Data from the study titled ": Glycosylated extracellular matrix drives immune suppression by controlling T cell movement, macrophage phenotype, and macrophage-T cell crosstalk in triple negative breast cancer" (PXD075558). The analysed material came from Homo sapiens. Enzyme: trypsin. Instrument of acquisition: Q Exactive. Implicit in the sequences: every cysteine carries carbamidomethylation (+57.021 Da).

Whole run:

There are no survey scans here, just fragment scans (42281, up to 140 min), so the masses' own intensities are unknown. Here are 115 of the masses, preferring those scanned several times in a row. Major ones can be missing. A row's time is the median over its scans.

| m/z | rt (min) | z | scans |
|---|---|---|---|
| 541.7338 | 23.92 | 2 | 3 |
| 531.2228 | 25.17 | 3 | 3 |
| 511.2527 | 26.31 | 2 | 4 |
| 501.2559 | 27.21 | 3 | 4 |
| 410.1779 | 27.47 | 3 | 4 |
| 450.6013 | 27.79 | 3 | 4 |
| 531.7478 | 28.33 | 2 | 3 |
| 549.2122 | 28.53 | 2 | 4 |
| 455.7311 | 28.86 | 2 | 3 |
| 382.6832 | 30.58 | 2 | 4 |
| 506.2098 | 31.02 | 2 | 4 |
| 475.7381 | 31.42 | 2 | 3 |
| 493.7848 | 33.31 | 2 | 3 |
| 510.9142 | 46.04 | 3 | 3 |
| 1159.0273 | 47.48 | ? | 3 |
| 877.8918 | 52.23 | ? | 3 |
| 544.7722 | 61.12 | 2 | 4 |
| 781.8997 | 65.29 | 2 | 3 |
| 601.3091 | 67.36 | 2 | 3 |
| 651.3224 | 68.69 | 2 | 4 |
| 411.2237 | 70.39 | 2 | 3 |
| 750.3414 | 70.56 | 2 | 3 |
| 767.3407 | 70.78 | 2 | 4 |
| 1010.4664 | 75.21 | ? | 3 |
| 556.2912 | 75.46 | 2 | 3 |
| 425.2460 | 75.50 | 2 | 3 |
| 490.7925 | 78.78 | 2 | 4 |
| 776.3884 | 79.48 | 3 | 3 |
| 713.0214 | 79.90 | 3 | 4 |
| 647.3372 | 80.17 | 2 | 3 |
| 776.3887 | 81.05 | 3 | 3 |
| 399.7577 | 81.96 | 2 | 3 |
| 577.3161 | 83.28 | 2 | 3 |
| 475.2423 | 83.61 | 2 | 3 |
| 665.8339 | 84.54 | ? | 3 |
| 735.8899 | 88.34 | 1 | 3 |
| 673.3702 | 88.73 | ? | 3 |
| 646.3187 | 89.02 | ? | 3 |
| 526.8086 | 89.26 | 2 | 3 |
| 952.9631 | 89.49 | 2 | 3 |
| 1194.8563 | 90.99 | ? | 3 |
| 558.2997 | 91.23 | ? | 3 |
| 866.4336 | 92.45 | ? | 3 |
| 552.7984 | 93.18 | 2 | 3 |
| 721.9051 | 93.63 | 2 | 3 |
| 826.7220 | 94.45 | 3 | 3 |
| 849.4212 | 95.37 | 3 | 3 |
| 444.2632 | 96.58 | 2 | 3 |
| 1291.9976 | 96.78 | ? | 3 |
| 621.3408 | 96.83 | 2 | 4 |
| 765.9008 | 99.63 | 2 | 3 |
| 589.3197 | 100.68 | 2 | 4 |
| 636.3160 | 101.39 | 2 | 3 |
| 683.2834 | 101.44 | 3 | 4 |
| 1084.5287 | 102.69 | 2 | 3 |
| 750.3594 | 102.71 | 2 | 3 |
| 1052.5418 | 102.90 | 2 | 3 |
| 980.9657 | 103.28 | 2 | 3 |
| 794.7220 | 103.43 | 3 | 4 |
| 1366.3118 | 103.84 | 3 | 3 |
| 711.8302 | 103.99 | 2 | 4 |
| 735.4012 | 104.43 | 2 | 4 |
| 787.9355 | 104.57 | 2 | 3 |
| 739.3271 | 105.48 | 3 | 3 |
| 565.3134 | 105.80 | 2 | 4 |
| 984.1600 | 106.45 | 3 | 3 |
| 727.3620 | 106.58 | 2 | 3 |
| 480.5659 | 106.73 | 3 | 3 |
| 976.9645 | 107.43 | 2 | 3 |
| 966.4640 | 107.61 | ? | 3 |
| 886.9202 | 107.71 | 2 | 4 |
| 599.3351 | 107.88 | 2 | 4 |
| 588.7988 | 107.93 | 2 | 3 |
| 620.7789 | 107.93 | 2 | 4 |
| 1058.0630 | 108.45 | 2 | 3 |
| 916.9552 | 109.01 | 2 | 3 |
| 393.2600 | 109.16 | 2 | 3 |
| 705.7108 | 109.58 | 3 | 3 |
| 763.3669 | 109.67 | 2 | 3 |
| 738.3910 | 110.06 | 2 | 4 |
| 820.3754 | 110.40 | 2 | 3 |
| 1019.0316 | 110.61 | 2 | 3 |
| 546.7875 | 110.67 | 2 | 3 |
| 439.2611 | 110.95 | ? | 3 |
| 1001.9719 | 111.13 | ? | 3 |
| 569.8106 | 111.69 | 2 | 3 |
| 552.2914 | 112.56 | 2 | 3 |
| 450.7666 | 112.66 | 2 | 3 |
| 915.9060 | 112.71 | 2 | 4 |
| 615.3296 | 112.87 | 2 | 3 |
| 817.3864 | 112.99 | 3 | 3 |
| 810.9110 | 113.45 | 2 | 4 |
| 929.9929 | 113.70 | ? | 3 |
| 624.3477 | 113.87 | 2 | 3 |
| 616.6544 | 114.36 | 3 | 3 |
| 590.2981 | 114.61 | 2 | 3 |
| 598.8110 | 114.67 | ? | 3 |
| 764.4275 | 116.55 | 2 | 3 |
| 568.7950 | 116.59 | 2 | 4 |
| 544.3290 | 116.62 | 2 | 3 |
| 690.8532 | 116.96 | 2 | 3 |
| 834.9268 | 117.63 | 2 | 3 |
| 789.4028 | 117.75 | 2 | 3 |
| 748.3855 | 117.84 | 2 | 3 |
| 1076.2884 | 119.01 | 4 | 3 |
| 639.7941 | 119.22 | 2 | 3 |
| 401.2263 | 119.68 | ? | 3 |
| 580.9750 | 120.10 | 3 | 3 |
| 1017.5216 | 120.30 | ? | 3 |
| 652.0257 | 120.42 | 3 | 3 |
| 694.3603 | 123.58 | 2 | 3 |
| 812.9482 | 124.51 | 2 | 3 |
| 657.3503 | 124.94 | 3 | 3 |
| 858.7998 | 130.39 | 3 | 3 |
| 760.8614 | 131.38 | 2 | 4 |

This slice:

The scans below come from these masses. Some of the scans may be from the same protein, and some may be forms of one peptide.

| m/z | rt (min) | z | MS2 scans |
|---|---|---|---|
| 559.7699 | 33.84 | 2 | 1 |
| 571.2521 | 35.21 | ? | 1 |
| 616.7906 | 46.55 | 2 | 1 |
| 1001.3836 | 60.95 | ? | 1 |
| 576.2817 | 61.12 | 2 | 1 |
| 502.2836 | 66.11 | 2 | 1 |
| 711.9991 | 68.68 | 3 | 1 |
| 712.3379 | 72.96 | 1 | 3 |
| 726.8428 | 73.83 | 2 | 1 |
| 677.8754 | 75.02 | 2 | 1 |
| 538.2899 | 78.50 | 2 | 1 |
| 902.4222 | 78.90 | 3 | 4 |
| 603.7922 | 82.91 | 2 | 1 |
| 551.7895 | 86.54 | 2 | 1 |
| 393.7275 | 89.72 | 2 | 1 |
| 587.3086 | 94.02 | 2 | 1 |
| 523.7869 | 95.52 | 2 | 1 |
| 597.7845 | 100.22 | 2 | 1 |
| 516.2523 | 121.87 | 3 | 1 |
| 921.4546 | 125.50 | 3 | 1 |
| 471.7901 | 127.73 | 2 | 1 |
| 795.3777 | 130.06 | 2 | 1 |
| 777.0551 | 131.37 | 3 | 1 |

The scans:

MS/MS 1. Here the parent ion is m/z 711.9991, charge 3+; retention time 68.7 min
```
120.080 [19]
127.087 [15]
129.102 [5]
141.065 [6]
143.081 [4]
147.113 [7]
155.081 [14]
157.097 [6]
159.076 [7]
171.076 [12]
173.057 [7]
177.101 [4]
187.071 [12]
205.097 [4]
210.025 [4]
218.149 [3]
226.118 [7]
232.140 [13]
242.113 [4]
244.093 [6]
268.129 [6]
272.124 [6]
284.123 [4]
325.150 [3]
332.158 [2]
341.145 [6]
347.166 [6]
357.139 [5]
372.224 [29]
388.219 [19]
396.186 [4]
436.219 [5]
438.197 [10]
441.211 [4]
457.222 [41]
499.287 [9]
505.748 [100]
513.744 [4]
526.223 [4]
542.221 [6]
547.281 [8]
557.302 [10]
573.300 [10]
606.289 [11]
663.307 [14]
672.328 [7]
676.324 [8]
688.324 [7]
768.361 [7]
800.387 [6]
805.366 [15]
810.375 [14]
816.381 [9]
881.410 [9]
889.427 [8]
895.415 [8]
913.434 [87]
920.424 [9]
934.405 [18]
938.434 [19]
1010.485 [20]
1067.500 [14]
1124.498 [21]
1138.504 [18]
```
Matches:
#1 GEP(ox)GPP(ox)GPAGFAGPP(ox)GADGQPGAK, probability 25%
#2 GEP(ox)GPP(ox)GPAGFAGPPGADGQP(ox)GAK, probability 25%
#3 GEPGPP(ox)GP(ox)AGFAGPP(ox)GADGQPGAK, probability 5%
#4 GEPGPP(ox)GP(ox)AGFAGPPGADGQP(ox)GAK, probability 5%
#5 something else, probability 40%
The site of the modification is ambiguous.
From: Collagen alpha-1(I) chain (COL1A1, P02452), if the peptide is right
Peak labels (top candidate):
m/z 120.080: immonium F
m/z 127.087: int GP-CO
m/z 129.102: y1-H2O
m/z 143.081: int P(ox)G-CO
m/z 147.113: y1
m/z 155.081: int GP
m/z 159.076: a2
m/z 171.076: int P(ox)G
m/z 173.057: int DG
m/z 177.101: int GF-CO
m/z 187.071: b2
m/z 205.097: int GF
m/z 218.149: y2
m/z 226.118: int QP
m/z 242.113: int P(ox)GA
m/z 244.093: int GAD
m/z 268.129: int P(ox)GP
m/z 272.124: a3
m/z 325.150: int GPP(ox)G
m/z 357.139: b4
m/z 372.224: y4
m/z 396.186: int P(ox)GPAG
m/z 436.219: int PP(ox)GPA
m/z 438.197: int P(ox)GPP(ox)G
m/z 457.222: y10++
m/z 505.748: y11++
m/z 542.221: int P(ox)GADGQ
m/z 557.302: y6
m/z 663.307: y15-NH3++
m/z 672.328: y7
m/z 800.387: y9
m/z 889.427: y20++
m/z 913.434: y10
m/z 1010.485: y11
m/z 1067.500: p++
m/z 1124.498: b13

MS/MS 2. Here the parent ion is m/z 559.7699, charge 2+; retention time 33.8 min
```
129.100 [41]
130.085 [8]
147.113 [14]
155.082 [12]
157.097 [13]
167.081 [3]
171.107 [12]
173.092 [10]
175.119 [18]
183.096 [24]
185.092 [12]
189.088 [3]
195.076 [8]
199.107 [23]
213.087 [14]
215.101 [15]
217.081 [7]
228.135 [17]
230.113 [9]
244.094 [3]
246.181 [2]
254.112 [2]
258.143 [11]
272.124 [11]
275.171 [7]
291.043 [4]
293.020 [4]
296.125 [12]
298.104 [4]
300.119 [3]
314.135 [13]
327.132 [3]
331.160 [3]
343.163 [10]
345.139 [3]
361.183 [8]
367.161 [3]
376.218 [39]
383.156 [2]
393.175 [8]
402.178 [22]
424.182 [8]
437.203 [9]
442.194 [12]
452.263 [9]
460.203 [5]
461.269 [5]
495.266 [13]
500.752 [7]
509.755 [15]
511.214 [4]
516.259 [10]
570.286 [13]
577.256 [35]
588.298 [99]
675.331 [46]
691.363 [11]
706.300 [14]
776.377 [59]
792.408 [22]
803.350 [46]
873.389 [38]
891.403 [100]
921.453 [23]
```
Matches:
#1 AGVDTSPDTQK, probability 99%
From: Thioredoxin reductase 2, mitochondrial (TXNRD2, Q9NNW7)
Peak labels:
m/z 130.085: y1-NH3
m/z 147.113: y1
m/z 157.097: int GV
m/z 167.081: int SP-H2O
m/z 185.092: int SP
m/z 189.088: int TS
m/z 213.087: int PD
m/z 215.101: int VD
m/z 217.081: int DT
m/z 228.135: b3
m/z 230.113: int TQ
m/z 258.143: y2-NH3
m/z 272.124: int GVD
m/z 275.171: y2
m/z 296.125: int PDT-H2O
m/z 300.119: int SPD
m/z 314.135: int PDT
m/z 327.132: int DTQ-H2O
m/z 343.163: b4
m/z 345.139: int DTQ
m/z 376.218: y3
m/z 437.203: y8-H2O++
m/z 442.194: int PDTQ
m/z 570.286: y5-H2O
m/z 588.298: y5
m/z 675.331: y6
m/z 776.377: y7
m/z 873.389: y8-H2O
m/z 891.403: y8
Likely interfering peptide: EADPESEADR (2+), giving y1 175.119, y3 361.183, y5 577.256, y6 706.300, y7 803.350

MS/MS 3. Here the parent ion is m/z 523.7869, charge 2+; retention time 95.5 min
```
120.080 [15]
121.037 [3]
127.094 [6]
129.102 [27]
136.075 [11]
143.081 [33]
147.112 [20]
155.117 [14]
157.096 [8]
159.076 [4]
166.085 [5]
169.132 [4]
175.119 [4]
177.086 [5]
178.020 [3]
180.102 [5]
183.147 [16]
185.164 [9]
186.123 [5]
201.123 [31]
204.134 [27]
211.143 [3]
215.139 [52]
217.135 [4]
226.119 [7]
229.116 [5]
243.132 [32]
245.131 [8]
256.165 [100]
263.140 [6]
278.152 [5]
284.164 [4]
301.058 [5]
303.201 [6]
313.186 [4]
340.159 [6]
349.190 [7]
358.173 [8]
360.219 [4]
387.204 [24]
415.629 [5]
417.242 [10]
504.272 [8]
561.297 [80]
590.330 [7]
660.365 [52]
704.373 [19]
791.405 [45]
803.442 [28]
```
Matches:
#1 (carb)-VIMVGSGGVGK, probability 85%
#2 something else, probability 15%
From: Ras-related protein Ral-A (RALA, P11233) (or a close relative)
Peak labels:
m/z 129.102: y1-H2O
m/z 143.081: b1
m/z 147.112: y1
m/z 157.096: int VG
m/z 186.123: y2-H2O
m/z 204.134: y2
m/z 217.135: int IM-CO
m/z 245.131: int IM
m/z 256.165: b2
m/z 303.201: y3
m/z 360.219: y4
m/z 387.204: b3
m/z 417.242: y5
m/z 504.272: y6
m/z 561.297: y7
m/z 660.365: y8
m/z 791.405: y9

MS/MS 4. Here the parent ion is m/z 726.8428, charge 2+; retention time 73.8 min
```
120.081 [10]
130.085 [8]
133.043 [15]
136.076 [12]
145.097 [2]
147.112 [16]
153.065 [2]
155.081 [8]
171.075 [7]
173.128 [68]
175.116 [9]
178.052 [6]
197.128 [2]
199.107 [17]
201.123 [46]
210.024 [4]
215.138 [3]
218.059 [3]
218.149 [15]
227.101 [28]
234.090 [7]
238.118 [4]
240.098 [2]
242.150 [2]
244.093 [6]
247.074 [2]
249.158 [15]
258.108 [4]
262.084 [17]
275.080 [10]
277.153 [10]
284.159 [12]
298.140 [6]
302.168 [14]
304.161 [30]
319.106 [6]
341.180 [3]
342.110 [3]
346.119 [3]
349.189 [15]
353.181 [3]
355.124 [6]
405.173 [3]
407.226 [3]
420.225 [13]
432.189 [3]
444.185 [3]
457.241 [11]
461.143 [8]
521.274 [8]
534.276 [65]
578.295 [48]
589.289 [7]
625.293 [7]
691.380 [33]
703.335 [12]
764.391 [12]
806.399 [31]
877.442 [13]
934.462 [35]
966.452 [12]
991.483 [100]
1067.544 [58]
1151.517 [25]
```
Matches:
#1 SLTCGGADIGTAMAK, probability 99%
From: Alpha-aminoadipic semialdehyde dehydrogenase (ALDH7A1, P49419)
Peak labels:
m/z 130.085: y1-NH3
m/z 133.043: immonium C(cam)
m/z 147.112: y1
m/z 173.128: a2
m/z 197.128: int LT-H2O
m/z 201.123: b2
m/z 215.138: int LT
m/z 218.059: int CG
m/z 218.149: y2
m/z 234.090: int TC-CO
m/z 244.093: int GAD
m/z 262.084: int TC
m/z 275.080: int CGG
m/z 284.159: b3-H2O
m/z 302.168: b3
m/z 319.106: int TCG
m/z 346.119: int CGGA
m/z 349.189: y3
m/z 420.225: y4
m/z 432.189: int LTCG
m/z 444.185: b4-H2O
m/z 521.274: y5
m/z 578.295: y6
m/z 691.380: y7
m/z 806.399: y8
m/z 877.442: y9
m/z 934.462: y10
m/z 991.483: y11
m/z 1151.517: y12

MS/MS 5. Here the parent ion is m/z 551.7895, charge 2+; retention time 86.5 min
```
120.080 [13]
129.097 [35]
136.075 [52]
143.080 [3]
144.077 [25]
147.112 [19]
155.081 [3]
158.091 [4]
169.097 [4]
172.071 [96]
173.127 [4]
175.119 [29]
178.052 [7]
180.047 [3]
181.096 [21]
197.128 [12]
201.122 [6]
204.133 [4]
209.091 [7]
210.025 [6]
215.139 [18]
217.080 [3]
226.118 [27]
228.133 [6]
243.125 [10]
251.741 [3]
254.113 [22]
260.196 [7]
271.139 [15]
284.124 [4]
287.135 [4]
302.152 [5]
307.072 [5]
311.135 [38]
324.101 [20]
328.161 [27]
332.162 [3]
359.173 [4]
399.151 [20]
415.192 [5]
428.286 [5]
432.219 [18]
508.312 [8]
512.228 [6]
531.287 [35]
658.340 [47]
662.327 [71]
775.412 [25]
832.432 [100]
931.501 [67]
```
Matches:
#1 (carb)-QVGLMVQER, probability 85%
#2 something else, probability 15%
From: Alpha-aminoadipic semialdehyde dehydrogenase (ALDH7A1, P49419)
Peak labels:
m/z 144.077: a1
m/z 158.091: y1-NH3
m/z 172.071: b1
m/z 175.119: y1
m/z 228.133: int VQ
m/z 254.113: b2-NH3
m/z 271.139: b2
m/z 287.135: y2-NH3
m/z 302.152: int GLM
m/z 311.135: b3-NH3
m/z 328.161: b3
m/z 359.173: int MVQ
m/z 415.192: y3-NH3
m/z 432.219: y3
m/z 531.287: y4
m/z 662.327: y5
m/z 775.412: y6
m/z 832.432: y7
m/z 931.501: y8

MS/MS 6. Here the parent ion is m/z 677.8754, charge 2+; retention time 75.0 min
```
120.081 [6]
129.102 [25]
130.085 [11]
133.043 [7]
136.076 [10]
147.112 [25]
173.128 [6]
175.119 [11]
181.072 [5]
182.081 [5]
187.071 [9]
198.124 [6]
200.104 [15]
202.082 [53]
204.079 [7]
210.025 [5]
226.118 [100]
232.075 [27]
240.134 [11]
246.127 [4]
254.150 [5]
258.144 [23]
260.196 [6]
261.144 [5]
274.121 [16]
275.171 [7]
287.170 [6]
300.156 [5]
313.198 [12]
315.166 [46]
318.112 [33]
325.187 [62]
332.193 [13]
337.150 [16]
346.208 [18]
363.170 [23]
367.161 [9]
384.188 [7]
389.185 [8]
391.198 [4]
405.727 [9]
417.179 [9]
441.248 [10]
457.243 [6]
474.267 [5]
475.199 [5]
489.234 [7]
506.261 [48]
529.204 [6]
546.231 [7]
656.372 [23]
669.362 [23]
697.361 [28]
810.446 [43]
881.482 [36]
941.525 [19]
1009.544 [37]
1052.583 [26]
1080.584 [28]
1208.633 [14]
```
Matches:
#1 (carb)-LRPESALAQAQK, probability 55%
#2 something else, probability 45%
From: Mitochondrial import receptor subunit TOM70 (TOMM70, O94826), if the peptide is right
Peak labels:
m/z 129.102: a1
m/z 130.085: y1-NH3
m/z 147.112: y1
m/z 258.144: y2-NH3
m/z 275.171: y2
m/z 313.198: b2
m/z 346.208: y3
m/z 405.727: b7++
m/z 441.248: b8++
m/z 457.243: y4-NH3
m/z 474.267: y4
m/z 669.362: p-NH3++
m/z 697.361: b6
m/z 810.446: b7
m/z 881.482: b8
m/z 1009.544: b9
m/z 1052.583: a10
m/z 1080.584: b10
m/z 1208.633: b11

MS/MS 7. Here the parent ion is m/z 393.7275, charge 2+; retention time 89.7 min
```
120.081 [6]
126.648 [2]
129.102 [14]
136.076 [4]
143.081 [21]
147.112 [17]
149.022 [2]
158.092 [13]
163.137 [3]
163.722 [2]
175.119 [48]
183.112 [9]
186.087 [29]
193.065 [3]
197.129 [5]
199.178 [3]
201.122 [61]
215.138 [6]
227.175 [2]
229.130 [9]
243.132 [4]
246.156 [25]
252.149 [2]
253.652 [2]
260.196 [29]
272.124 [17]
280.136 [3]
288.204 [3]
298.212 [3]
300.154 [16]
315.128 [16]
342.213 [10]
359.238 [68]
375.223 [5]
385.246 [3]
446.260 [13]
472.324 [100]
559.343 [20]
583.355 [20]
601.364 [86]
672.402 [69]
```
Matches:
#1 NAEIALR, probability 99%
From: Nucleoporin p58/p45 (NUP58, Q9BVL2)
Peak labels:
m/z 158.092: a2
m/z 175.119: y1
m/z 186.087: b2
m/z 215.138: int EI-CO
m/z 243.132: int EI
m/z 288.204: y2
m/z 298.212: int IAL
m/z 315.128: b3
m/z 342.213: y3-NH3
m/z 359.238: y3
m/z 472.324: y4
m/z 583.355: y5-H2O
m/z 601.364: y5
m/z 672.402: y6

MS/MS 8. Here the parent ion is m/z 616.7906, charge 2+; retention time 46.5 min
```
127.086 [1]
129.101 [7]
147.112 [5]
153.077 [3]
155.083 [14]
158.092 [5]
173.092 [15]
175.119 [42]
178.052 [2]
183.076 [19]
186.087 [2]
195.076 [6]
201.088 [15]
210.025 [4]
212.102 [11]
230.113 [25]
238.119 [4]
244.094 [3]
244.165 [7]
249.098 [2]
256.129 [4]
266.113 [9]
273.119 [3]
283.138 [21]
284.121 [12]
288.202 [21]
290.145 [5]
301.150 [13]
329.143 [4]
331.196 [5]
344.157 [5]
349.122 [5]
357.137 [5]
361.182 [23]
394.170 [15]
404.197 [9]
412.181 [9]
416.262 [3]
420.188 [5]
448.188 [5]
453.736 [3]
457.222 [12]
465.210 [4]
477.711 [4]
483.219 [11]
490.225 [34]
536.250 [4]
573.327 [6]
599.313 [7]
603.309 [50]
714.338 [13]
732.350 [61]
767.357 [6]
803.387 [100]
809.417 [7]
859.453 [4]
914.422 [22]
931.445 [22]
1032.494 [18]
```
Matches:
#1 EATQAEIEADR, probability 99%
From: Laminin subunit gamma-2 (LAMC2, Q13753)
Peak labels:
m/z 158.092: y1-NH3
m/z 173.092: a2
m/z 175.119: y1
m/z 183.076: b2-H2O
m/z 201.088: b2
m/z 212.102: int TQ-H2O
m/z 230.113: int TQ
m/z 273.119: y2-NH3
m/z 283.138: int ATQ-H2O
m/z 284.121: b3-H2O
m/z 290.145: y2
m/z 301.150: int ATQ
m/z 329.143: int QAE
m/z 344.157: y3-NH3
m/z 361.182: y3
m/z 412.181: b4-H2O
m/z 457.222: y8-H2O++
m/z 483.219: b5-H2O
m/z 490.225: y4
m/z 603.309: y5
m/z 714.338: y6-H2O
m/z 732.350: y6
m/z 803.387: y7
m/z 914.422: y8-NH3
m/z 931.445: y8
m/z 1032.494: y9

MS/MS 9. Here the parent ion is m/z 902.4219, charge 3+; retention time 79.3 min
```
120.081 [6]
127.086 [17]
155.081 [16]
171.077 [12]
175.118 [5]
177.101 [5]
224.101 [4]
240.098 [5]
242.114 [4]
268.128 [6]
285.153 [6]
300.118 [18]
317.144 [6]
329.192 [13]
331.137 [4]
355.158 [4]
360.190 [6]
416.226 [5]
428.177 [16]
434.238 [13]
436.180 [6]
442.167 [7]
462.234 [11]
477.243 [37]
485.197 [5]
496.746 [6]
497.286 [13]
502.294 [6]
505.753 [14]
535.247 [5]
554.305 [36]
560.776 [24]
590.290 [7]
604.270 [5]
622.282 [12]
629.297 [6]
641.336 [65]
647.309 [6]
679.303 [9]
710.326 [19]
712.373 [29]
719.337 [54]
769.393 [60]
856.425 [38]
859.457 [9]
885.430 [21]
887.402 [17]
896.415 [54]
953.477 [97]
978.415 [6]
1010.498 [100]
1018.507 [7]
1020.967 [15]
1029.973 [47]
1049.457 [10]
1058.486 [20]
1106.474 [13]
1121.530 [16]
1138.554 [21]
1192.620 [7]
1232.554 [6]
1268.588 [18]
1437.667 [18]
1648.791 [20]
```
Matches:
#1 GFSGLQGPP(ox)GPP(ox)GSP(ox)GEQGPSGASGPAGPR, probability 65%
#2 something else, probability 35%
From: Collagen alpha-1(I) chain (COL1A1, P02452), if the peptide is right
Peak labels:
m/z 120.081: immonium F
m/z 127.086: int GP-CO
m/z 155.081: int GP
m/z 171.077: int P(ox)G
m/z 175.118: y1
m/z 177.101: a2
m/z 224.101: int GPS-H2O
m/z 242.114: int GPS
m/z 268.128: int GPP(ox)
m/z 300.118: int P(ox)GE
m/z 329.192: y3
m/z 331.137: b4-H2O
m/z 355.158: int PP(ox)GS
m/z 428.177: int P(ox)GEQ
m/z 434.238: a5
m/z 462.234: b5
m/z 477.243: y11++
m/z 485.197: int P(ox)GEQG
m/z 496.746: y12-H2O++
m/z 497.286: y5
m/z 505.753: y12++
m/z 535.247: int PP(ox)GPP(ox)G
m/z 554.305: y6
m/z 560.776: y13-H2O++
m/z 590.290: b6
m/z 629.297: b7-H2O
m/z 641.336: y7
m/z 647.309: b7
m/z 710.326: y16-H2O++
m/z 712.373: y8
m/z 719.337: y16++
m/z 769.393: y9
m/z 856.425: y10
m/z 887.402: y20-H2O++
m/z 896.415: y20++
m/z 953.477: y11
m/z 1010.498: y12
m/z 1020.967: y23-H2O++
m/z 1029.973: y23++
m/z 1058.486: y24++
m/z 1121.530: y13-NH3
m/z 1138.554: y13
m/z 1268.588: b14
m/z 1437.667: y16

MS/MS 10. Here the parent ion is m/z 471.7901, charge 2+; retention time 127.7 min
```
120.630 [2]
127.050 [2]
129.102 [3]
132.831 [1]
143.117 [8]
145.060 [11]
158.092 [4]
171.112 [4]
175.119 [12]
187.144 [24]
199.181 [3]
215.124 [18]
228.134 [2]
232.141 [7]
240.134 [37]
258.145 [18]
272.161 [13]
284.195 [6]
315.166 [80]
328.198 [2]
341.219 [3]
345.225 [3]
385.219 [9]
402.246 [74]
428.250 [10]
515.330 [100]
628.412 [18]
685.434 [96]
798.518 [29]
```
Matches:
#1 (carb)-TLGILGLGR, probability 90%
From: D-3-phosphoglycerate dehydrogenase (PHGDH, O43175) (or a close relative)
Peak labels:
m/z 143.117: int LG-CO
m/z 145.060: b1
m/z 158.092: y1-NH3
m/z 171.112: int LG
m/z 175.119: y1
m/z 228.134: int GLG
m/z 232.141: y2
m/z 240.134: b2-H2O
m/z 258.145: b2
m/z 284.195: int LGI
m/z 315.166: b3
m/z 328.198: y3-NH3
m/z 341.219: int GILG
m/z 345.225: y3
m/z 385.219: y4-NH3
m/z 402.246: y4
m/z 428.250: b4
m/z 515.330: y5
m/z 628.412: y6
m/z 685.434: y7
m/z 798.518: y8

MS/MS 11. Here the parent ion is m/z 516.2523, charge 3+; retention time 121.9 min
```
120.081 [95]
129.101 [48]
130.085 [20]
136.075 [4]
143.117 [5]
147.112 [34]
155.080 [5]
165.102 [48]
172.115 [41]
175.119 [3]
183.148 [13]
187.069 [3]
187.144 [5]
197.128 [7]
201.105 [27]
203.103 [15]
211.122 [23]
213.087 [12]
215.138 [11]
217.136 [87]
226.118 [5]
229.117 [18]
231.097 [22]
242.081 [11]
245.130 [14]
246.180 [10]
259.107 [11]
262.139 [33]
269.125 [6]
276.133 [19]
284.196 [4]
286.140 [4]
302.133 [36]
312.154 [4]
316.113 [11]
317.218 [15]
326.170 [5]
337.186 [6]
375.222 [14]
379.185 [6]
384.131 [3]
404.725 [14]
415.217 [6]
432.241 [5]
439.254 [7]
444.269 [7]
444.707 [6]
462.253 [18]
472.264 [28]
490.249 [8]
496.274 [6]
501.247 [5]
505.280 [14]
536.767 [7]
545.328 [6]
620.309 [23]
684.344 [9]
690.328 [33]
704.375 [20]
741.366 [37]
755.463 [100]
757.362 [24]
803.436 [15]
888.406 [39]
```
Matches:
#1 MLTEAIMHDCVVK, probability 99%
From: Eukaryotic translation initiation factor 4 gamma 1 (EIF4G1, Q04637) (or a close relative)
Peak labels:
m/z 129.101: y1-H2O
m/z 130.085: y1-NH3
m/z 147.112: y1
m/z 217.136: a2
m/z 245.130: b2
m/z 246.180: y2
m/z 302.133: int TEA
m/z 379.185: y6++
m/z 384.131: int MHD
m/z 415.217: int LTEA
m/z 444.707: y7++
m/z 501.247: y8++
m/z 505.280: y4
m/z 536.767: y9++
m/z 620.309: y5
m/z 757.362: y6
m/z 888.406: y7
Likely interfering peptide: ARPFPDGLAEDIDK (3+), giving y2 262.139, y3 375.222, b4 472.264, y4 490.249, b6 684.344, y6 690.328, b7 741.366

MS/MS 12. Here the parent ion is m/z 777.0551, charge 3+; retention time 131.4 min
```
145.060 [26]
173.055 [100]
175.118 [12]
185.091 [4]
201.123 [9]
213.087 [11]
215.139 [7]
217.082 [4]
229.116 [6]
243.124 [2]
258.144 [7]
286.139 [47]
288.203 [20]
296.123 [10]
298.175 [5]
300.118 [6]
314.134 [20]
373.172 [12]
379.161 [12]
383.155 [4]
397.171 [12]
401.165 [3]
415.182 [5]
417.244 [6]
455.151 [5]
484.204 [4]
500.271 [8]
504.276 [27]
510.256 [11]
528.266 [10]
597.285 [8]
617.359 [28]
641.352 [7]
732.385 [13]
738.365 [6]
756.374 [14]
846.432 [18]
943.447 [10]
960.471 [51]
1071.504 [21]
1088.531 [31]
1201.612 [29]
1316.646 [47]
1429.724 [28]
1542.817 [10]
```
Matches: no reliable match

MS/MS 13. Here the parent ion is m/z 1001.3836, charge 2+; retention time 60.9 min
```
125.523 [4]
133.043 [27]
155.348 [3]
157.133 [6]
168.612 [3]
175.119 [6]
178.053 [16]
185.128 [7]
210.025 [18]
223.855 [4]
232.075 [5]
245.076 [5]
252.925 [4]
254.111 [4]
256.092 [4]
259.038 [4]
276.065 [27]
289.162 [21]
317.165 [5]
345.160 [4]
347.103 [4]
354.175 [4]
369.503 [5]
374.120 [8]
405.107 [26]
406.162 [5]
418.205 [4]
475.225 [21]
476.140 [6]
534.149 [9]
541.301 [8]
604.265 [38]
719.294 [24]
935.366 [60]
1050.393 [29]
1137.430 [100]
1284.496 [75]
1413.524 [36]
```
Matches:
#1 IACDEEFSDSEDEGEGGR, probability 99%
From: Histone deacetylase 2 (HDAC2, Q92769)
Peak labels:
m/z 133.043: immonium C(cam)
m/z 157.133: a2
m/z 175.119: y1
m/z 185.128: b2
m/z 232.075: int AC
m/z 245.076: int DE
m/z 276.065: int CD
m/z 289.162: y3
m/z 317.165: a3
m/z 345.160: b3
m/z 347.103: int ACD
m/z 374.120: int DEE
m/z 405.107: int CDE
m/z 406.162: int EEF
m/z 418.205: y4
m/z 475.225: y5
m/z 534.149: int CDEE
m/z 604.265: y6
m/z 719.294: y7
m/z 935.366: y9
m/z 1050.393: y10
m/z 1137.430: y11
m/z 1284.496: y12
m/z 1413.524: y13

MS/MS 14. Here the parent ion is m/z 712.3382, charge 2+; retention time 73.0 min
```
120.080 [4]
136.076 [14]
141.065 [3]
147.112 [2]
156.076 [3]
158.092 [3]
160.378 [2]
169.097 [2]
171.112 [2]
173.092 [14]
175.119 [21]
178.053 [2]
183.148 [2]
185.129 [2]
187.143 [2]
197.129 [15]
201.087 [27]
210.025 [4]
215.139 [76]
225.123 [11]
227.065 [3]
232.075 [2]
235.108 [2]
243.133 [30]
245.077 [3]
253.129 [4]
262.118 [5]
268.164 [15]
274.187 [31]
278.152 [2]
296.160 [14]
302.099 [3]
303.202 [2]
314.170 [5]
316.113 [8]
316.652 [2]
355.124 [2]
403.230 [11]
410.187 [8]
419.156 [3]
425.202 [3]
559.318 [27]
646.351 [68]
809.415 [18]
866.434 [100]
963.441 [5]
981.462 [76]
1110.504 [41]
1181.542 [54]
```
Matches:
#1 ELAEDGYSGVEVR, probability 99%
From: Small ribosomal subunit protein uS3 (RPS3, P23396)
Peak labels:
m/z 136.076: immonium Y
m/z 158.092: y1-NH3
m/z 173.092: int AE-CO
m/z 175.119: y1
m/z 185.129: int LA
m/z 201.087: int AE
m/z 215.139: a2
m/z 225.123: b2-H2O
m/z 227.065: int ED-H2O
m/z 243.133: b2
m/z 245.077: int ED
m/z 274.187: y2
m/z 296.160: b3-H2O
m/z 302.099: int EDG
m/z 314.170: b3
m/z 316.113: int AED
m/z 403.230: y3
m/z 425.202: b4-H2O
m/z 559.318: y5
m/z 646.351: y6
m/z 809.415: y7
m/z 866.434: y8
m/z 981.462: y9
m/z 1110.504: y10
m/z 1181.542: y11

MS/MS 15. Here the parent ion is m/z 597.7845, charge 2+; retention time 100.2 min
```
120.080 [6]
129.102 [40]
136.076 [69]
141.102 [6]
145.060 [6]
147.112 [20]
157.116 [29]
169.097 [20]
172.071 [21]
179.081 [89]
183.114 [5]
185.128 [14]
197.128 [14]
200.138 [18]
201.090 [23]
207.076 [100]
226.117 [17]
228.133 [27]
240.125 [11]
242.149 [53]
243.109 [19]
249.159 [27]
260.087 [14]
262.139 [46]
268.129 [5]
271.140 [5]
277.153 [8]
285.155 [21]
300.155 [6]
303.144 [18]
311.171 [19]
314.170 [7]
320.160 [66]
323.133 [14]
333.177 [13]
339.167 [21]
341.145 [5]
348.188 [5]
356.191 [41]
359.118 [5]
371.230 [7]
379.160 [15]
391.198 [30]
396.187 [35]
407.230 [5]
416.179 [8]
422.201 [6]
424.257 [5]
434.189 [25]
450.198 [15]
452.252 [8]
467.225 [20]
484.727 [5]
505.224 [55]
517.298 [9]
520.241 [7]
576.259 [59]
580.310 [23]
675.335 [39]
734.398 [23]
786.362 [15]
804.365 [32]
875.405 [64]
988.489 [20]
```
Matches:
#1 (carb)-YLAEVAAGDDK, probability 90%
From: 14-3-3 protein zeta/delta (YWHAZ, P63104)
Peak labels:
m/z 129.102: y1-H2O
m/z 136.076: immonium Y
m/z 147.112: y1
m/z 179.081: a1
m/z 185.128: int LA
m/z 207.076: b1
m/z 242.149: int VAA
m/z 262.139: y2
m/z 300.155: int AEV
m/z 314.170: int LAE
m/z 320.160: b2
m/z 359.118: int AGDD
m/z 391.198: b3
m/z 416.179: y4-H2O
m/z 434.189: y4
m/z 505.224: y5
m/z 520.241: b4
m/z 576.259: y6
m/z 675.335: y7
m/z 786.362: y8-H2O
m/z 804.365: y8
m/z 875.405: y9
m/z 988.489: y10

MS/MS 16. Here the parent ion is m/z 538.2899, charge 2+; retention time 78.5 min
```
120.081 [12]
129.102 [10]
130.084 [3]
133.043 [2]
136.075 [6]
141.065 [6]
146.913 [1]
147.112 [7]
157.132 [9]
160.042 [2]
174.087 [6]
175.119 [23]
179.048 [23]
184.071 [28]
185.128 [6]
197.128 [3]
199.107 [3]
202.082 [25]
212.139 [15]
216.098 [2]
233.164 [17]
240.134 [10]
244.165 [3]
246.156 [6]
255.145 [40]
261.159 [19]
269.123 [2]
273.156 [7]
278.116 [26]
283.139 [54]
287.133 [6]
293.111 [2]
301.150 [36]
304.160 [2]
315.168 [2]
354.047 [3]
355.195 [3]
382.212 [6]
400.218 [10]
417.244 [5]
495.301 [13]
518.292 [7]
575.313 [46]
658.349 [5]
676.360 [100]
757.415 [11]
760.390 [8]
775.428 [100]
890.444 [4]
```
Matches:
#1 (carb)-GTVVTGTLER, probability 85%
#2 something else, probability 15%
From: Elongation factor Tu, mitochondrial (TUFM, P49411)
Peak labels:
m/z 174.087: a2
m/z 175.119: y1
m/z 184.071: b2-H2O
m/z 202.082: b2
m/z 273.156: a3
m/z 283.139: b3-H2O
m/z 287.133: y2-NH3
m/z 301.150: b3
m/z 304.160: y2
m/z 382.212: b4-H2O
m/z 400.218: b4
m/z 417.244: y3
m/z 518.292: y4
m/z 575.313: y5
m/z 658.349: y6-H2O
m/z 676.360: y6
m/z 757.415: y7-H2O
m/z 775.428: y7

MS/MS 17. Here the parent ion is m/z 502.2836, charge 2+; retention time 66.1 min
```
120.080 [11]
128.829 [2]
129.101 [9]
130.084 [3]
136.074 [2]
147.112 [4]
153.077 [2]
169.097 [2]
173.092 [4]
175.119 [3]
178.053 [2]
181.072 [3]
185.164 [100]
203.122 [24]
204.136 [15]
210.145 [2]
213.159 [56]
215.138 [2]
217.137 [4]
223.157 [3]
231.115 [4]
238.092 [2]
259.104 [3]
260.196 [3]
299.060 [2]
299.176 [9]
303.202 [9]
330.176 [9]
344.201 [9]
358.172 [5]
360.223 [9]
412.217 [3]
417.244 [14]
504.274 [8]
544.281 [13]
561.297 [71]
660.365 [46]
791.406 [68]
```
Relative to scan 3, this peptide measures about 43.01 Da lighter. The peaks in common include that scan's y2, y3, y4, y5, y6, y7, y8 and y9. Shifted by that mass: that scan's b2 to 213.159, b3 to 344.201.
Matches:
#1 VIMVGSGGVGK, probability 99%
From: Ras-related protein Ral-A (RALA, P11233) (or a close relative)
Peak labels:
m/z 129.101: y1-H2O
m/z 130.084: y1-NH3
m/z 147.112: y1
m/z 185.164: a2
m/z 203.122: int MV-CO
m/z 204.136: y2
m/z 213.159: b2
m/z 231.115: int MV
m/z 259.104: int GSGG
m/z 303.202: y3
m/z 344.201: b3
m/z 360.223: y4
m/z 417.244: y5
m/z 504.274: y6
m/z 561.297: y7
m/z 660.365: y8
m/z 791.406: y9

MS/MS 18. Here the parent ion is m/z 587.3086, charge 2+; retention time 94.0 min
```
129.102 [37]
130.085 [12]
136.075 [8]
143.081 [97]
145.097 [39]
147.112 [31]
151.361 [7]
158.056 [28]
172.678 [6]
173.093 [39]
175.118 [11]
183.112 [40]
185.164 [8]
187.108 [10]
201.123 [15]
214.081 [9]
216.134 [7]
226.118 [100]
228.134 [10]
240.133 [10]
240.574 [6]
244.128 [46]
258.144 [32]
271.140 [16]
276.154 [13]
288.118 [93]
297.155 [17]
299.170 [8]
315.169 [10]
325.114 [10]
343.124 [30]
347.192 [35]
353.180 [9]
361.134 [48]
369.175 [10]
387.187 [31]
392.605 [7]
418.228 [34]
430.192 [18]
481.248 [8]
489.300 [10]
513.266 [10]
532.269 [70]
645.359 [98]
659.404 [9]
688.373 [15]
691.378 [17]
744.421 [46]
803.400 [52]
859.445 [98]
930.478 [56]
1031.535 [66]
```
Matches:
#1 (carb)-VTADVINAAEK, probability 90%
From: D-3-phosphoglycerate dehydrogenase (PHGDH, O43175)
Peak labels:
m/z 129.102: y1-H2O
m/z 130.085: y1-NH3
m/z 143.081: b1
m/z 145.097: int TA-CO
m/z 147.112: y1
m/z 173.093: int TA
m/z 216.134: a2
m/z 226.118: b2-H2O
m/z 228.134: int IN
m/z 244.128: b2
m/z 258.144: y2-H2O
m/z 276.154: y2
m/z 288.118: int TAD
m/z 297.155: b3-H2O
m/z 299.170: int INA
m/z 315.169: b3
m/z 347.192: y3
m/z 387.187: int TADV
m/z 418.228: y4
m/z 430.192: b4
m/z 532.269: y5
m/z 645.359: y6
m/z 744.421: y7
m/z 859.445: y8
m/z 930.478: y9
m/z 1031.535: y10

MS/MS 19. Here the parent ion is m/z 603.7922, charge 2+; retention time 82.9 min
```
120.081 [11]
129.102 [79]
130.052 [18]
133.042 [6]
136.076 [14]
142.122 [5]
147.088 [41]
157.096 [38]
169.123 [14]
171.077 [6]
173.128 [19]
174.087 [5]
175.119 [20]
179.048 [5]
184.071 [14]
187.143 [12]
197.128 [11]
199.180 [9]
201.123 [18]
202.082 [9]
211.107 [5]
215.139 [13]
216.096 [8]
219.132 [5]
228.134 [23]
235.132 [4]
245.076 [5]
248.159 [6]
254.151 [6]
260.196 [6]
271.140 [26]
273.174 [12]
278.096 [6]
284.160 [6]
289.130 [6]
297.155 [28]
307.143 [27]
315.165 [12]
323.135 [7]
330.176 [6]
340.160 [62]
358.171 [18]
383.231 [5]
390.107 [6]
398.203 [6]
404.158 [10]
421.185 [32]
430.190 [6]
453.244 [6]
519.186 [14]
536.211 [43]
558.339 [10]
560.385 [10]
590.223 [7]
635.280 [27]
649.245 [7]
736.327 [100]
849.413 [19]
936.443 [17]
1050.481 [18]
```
Matches:
#1 (carb)-INSITVDNCK, probability 90%
From: Adenylyl cyclase-associated protein 1 (CAP1, Q01518)
Peak labels:
m/z 129.102: a1
m/z 133.042: immonium C(cam)
m/z 157.096: b1
m/z 173.128: int SI-CO
m/z 174.087: int NS-CO
m/z 184.071: int NS-H2O
m/z 187.143: int IT-CO
m/z 197.128: int IT-H2O
m/z 201.123: int SI
m/z 202.082: int NS
m/z 215.139: int IT
m/z 271.140: b2
m/z 289.130: y2-H2O
m/z 297.155: int NSI-H2O
m/z 307.143: y2
m/z 315.165: int NSI
m/z 330.176: a3
m/z 340.160: b3-H2O
m/z 358.171: b3
m/z 390.107: int DNC
m/z 404.158: y3-NH3
m/z 421.185: y3
m/z 430.190: int TVDN
m/z 453.244: b4-H2O
m/z 519.186: y4-NH3
m/z 536.211: y4
m/z 635.280: y5
m/z 736.327: y6
m/z 849.413: y7
m/z 936.443: y8
m/z 1050.481: y9

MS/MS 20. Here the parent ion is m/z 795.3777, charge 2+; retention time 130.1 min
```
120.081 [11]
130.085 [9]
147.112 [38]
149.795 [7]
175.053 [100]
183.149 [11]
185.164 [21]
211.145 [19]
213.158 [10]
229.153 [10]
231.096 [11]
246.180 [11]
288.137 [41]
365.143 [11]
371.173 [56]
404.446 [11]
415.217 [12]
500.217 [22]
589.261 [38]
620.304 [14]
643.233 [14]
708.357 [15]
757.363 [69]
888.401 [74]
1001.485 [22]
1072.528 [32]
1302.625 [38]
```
Compared with scan 11, the neutral mass is about 43.01 Da heavier. Shared peaks include that scan's y1, y2, y5, y6 and y7. Shifted by that mass: that scan's b2 to 288.137.
Matches:
#1 (carb)-MLTEAIMHDCVVK, probability 90%
From: Eukaryotic translation initiation factor 4 gamma 1 (EIF4G1, Q04637) (or a close relative)
Peak labels:
m/z 130.085: y1-NH3
m/z 147.112: y1
m/z 175.053: b1
m/z 229.153: y2-NH3
m/z 231.096: int TE
m/z 246.180: y2
m/z 288.137: b2
m/z 371.173: b3-H2O
m/z 415.217: int LTEA
m/z 500.217: b4-H2O
m/z 589.261: b5
m/z 620.304: y5
m/z 708.357: y12++
m/z 757.363: y6
m/z 888.401: y7
m/z 1001.485: y8
m/z 1072.528: y9
m/z 1302.625: y11

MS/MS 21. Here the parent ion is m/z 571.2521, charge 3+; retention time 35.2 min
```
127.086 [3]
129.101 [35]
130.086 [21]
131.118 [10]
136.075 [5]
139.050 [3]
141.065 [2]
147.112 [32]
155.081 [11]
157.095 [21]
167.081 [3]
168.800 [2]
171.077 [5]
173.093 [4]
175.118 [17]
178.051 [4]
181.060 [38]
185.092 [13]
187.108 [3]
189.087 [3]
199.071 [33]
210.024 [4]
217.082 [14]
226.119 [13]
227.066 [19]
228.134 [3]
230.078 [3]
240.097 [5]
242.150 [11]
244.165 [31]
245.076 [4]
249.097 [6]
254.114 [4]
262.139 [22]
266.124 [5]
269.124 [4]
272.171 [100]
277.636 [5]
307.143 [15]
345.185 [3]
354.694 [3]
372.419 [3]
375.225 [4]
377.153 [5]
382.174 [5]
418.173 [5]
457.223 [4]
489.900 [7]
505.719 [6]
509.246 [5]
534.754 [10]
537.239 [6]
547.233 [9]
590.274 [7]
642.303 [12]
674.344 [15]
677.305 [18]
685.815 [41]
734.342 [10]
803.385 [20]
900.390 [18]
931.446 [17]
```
Matches:
#1 EDPSSQHQEANNLDK, probability 90%
From: Sodium/hydrogen exchanger 9 (SLC9A9, Q8IVB4)
Peak labels:
m/z 129.101: y1-H2O
m/z 130.086: y1-NH3
m/z 147.112: y1
m/z 217.082: a2
m/z 227.066: b2-H2O
m/z 245.076: b2
m/z 262.139: y2
m/z 375.225: y3
m/z 457.223: y8-H2O++
m/z 489.900: y13+++
m/z 534.754: y9++
m/z 537.239: int PSSQH
m/z 590.274: y10-NH3++
m/z 642.303: y11++
m/z 674.344: y6
m/z 677.305: y12-NH3++
m/z 685.815: y12++
m/z 734.342: y13++
m/z 803.385: y7
m/z 931.446: y8

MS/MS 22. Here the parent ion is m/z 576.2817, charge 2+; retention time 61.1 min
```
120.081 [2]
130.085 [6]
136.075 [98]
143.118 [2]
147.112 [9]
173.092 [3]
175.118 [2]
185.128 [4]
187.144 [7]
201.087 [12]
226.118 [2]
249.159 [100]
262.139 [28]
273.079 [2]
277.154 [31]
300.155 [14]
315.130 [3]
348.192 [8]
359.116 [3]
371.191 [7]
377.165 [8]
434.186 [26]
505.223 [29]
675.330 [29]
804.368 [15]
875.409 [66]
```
Relative to scan 15, this peptide measures about 43.01 Da lighter. Shared peaks include that scan's y1, y2, y4, y5, y7, y8 and y9. Shifted by that mass: that scan's b2 to 277.154, b3 to 348.192.
Matches:
#1 YLAEVAAGDDK, probability 99%
From: 14-3-3 protein zeta/delta (YWHAZ, P63104)
Peak labels:
m/z 130.085: y1-NH3
m/z 136.075: immonium Y
m/z 147.112: y1
m/z 173.092: int AE-CO
m/z 185.128: int LA
m/z 201.087: int AE
m/z 249.159: a2
m/z 262.139: y2
m/z 277.154: b2
m/z 300.155: int AEV
m/z 315.130: int AAGD
m/z 348.192: b3
m/z 359.116: int AGDD
m/z 371.191: int AEVA
m/z 377.165: y3
m/z 434.186: y4
m/z 505.223: y5
m/z 675.330: y7
m/z 804.368: y8
m/z 875.409: y9

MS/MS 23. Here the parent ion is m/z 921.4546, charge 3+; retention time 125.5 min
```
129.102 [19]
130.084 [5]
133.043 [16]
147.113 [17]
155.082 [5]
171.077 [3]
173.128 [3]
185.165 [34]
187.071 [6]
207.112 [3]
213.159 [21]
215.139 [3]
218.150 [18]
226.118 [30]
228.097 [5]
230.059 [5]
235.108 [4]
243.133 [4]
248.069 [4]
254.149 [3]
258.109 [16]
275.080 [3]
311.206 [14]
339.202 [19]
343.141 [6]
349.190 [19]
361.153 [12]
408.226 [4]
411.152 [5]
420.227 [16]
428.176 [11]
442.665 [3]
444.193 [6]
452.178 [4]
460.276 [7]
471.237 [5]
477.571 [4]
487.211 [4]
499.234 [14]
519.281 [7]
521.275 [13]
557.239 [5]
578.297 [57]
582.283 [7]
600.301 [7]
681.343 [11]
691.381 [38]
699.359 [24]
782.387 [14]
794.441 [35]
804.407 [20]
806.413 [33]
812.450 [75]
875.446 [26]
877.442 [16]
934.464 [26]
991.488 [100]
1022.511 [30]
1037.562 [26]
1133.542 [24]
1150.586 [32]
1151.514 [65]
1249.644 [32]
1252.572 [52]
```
Against scan 4, this peptide measures about 1309.67 Da heavier. Shared peaks include that scan's y5, y6, y7, y8, y9, y10, y11 and y12.
Matches:
#1 VLEDNKLPGAICSLTCGGADIGTAMAK, probability 99%
From: Alpha-aminoadipic semialdehyde dehydrogenase (ALDH7A1, P49419)
Peak labels:
m/z 129.102: y1-H2O
m/z 130.084: y1-NH3
m/z 133.043: immonium C(cam)
m/z 147.113: y1
m/z 155.082: int PG
m/z 185.165: a2
m/z 187.071: int AD
m/z 213.159: b2
m/z 215.139: int LT
m/z 218.150: y2
m/z 226.118: int PGA
m/z 230.059: int CS-H2O
m/z 243.133: int LE
m/z 248.069: int CS
m/z 275.080: int CGG
m/z 339.202: int LPGA
m/z 343.141: int ICS-H2O
m/z 349.190: y3
m/z 361.153: int ICS
m/z 420.227: y4
m/z 487.211: int EDNK
m/z 499.234: int PGAIC
m/z 519.281: b10++
m/z 521.275: y5
m/z 578.297: y6
m/z 691.381: y7
m/z 794.441: b7-H2O
m/z 806.413: y8
m/z 812.450: b7
m/z 877.442: y9
m/z 934.464: y10
m/z 991.488: y11
m/z 1037.562: b10
m/z 1151.514: y12
m/z 1252.572: y13
Likely interfering peptide: STGEAFVQFASQEIAEK (2+), giving y4 460.276, y7 804.407, y8 875.446, y9 1022.511, y11 1249.644

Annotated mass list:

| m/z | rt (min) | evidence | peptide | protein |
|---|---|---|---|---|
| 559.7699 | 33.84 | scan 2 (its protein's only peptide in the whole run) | AGVDTSPDTQK | TXNRD2 (rests on one peptide) |
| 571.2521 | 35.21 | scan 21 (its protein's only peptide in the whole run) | EDPSSQHQEANNLDK | SLC9A9 (rests on one peptide) |
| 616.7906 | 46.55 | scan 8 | EATQAEIEADR | LAMC2 |
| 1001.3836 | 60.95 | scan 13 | IACDEEFSDSEDEGEGGR | HDAC2 |
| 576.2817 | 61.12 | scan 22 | YLAEVAAGDDK | YWHAZ |
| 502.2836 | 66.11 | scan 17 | VIMVGSGGVGK | RALA (or a close relative) |
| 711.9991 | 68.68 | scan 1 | GEP(ox)GPP(ox)GPAGFAGPP(ox)GADGQPGAK (only a guess) | COL1A1, if the peptide is right |
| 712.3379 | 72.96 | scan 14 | ELAEDGYSGVEVR | RPS3 |
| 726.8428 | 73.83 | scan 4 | SLTCGGADIGTAMAK | ALDH7A1 |
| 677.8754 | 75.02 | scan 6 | (carb)-LRPESALAQAQK (uncertain) | TOMM70, if the peptide is right |
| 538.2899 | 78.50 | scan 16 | (carb)-GTVVTGTLER | TUFM |
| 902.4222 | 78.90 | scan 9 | GFSGLQGPP(ox)GPP(ox)GSP(ox)GEQGPSGASGPAGPR (uncertain) | COL1A1, if the peptide is right |
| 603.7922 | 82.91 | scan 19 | (carb)-INSITVDNCK | CAP1 |
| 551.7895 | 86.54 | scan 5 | (carb)-QVGLMVQER | ALDH7A1 |
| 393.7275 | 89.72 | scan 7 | NAEIALR | NUP58 |
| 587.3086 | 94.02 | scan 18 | (carb)-VTADVINAAEK | PHGDH |
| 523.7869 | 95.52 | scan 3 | (carb)-VIMVGSGGVGK | RALA (or a close relative) |
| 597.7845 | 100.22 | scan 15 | (carb)-YLAEVAAGDDK | YWHAZ |
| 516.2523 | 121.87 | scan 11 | MLTEAIMHDCVVK | EIF4G1 (or a close relative) |
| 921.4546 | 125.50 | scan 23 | VLEDNKLPGAICSLTCGGADIGTAMAK | ALDH7A1 |
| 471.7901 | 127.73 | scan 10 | (carb)-TLGILGLGR | PHGDH (or a close relative) |
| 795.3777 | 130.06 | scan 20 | (carb)-MLTEAIMHDCVVK | EIF4G1 (or a close relative) |
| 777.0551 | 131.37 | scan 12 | unlabelled | - |

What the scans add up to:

- Scans 4, 5 and 23: 3 peptides of Alpha-aminoadipic semialdehyde dehydrogenase (ALDH7A1, P49419). These scans cover residues 237-263 and 281-289 of its 539 residues.
- Scans 10 and 18: 2 peptides of D-3-phosphoglycerate dehydrogenase (PHGDH, O43175). These scans cover residues 59-69 and 147-155 of its 533 residues. 1 of the peptides could also come from a close relative.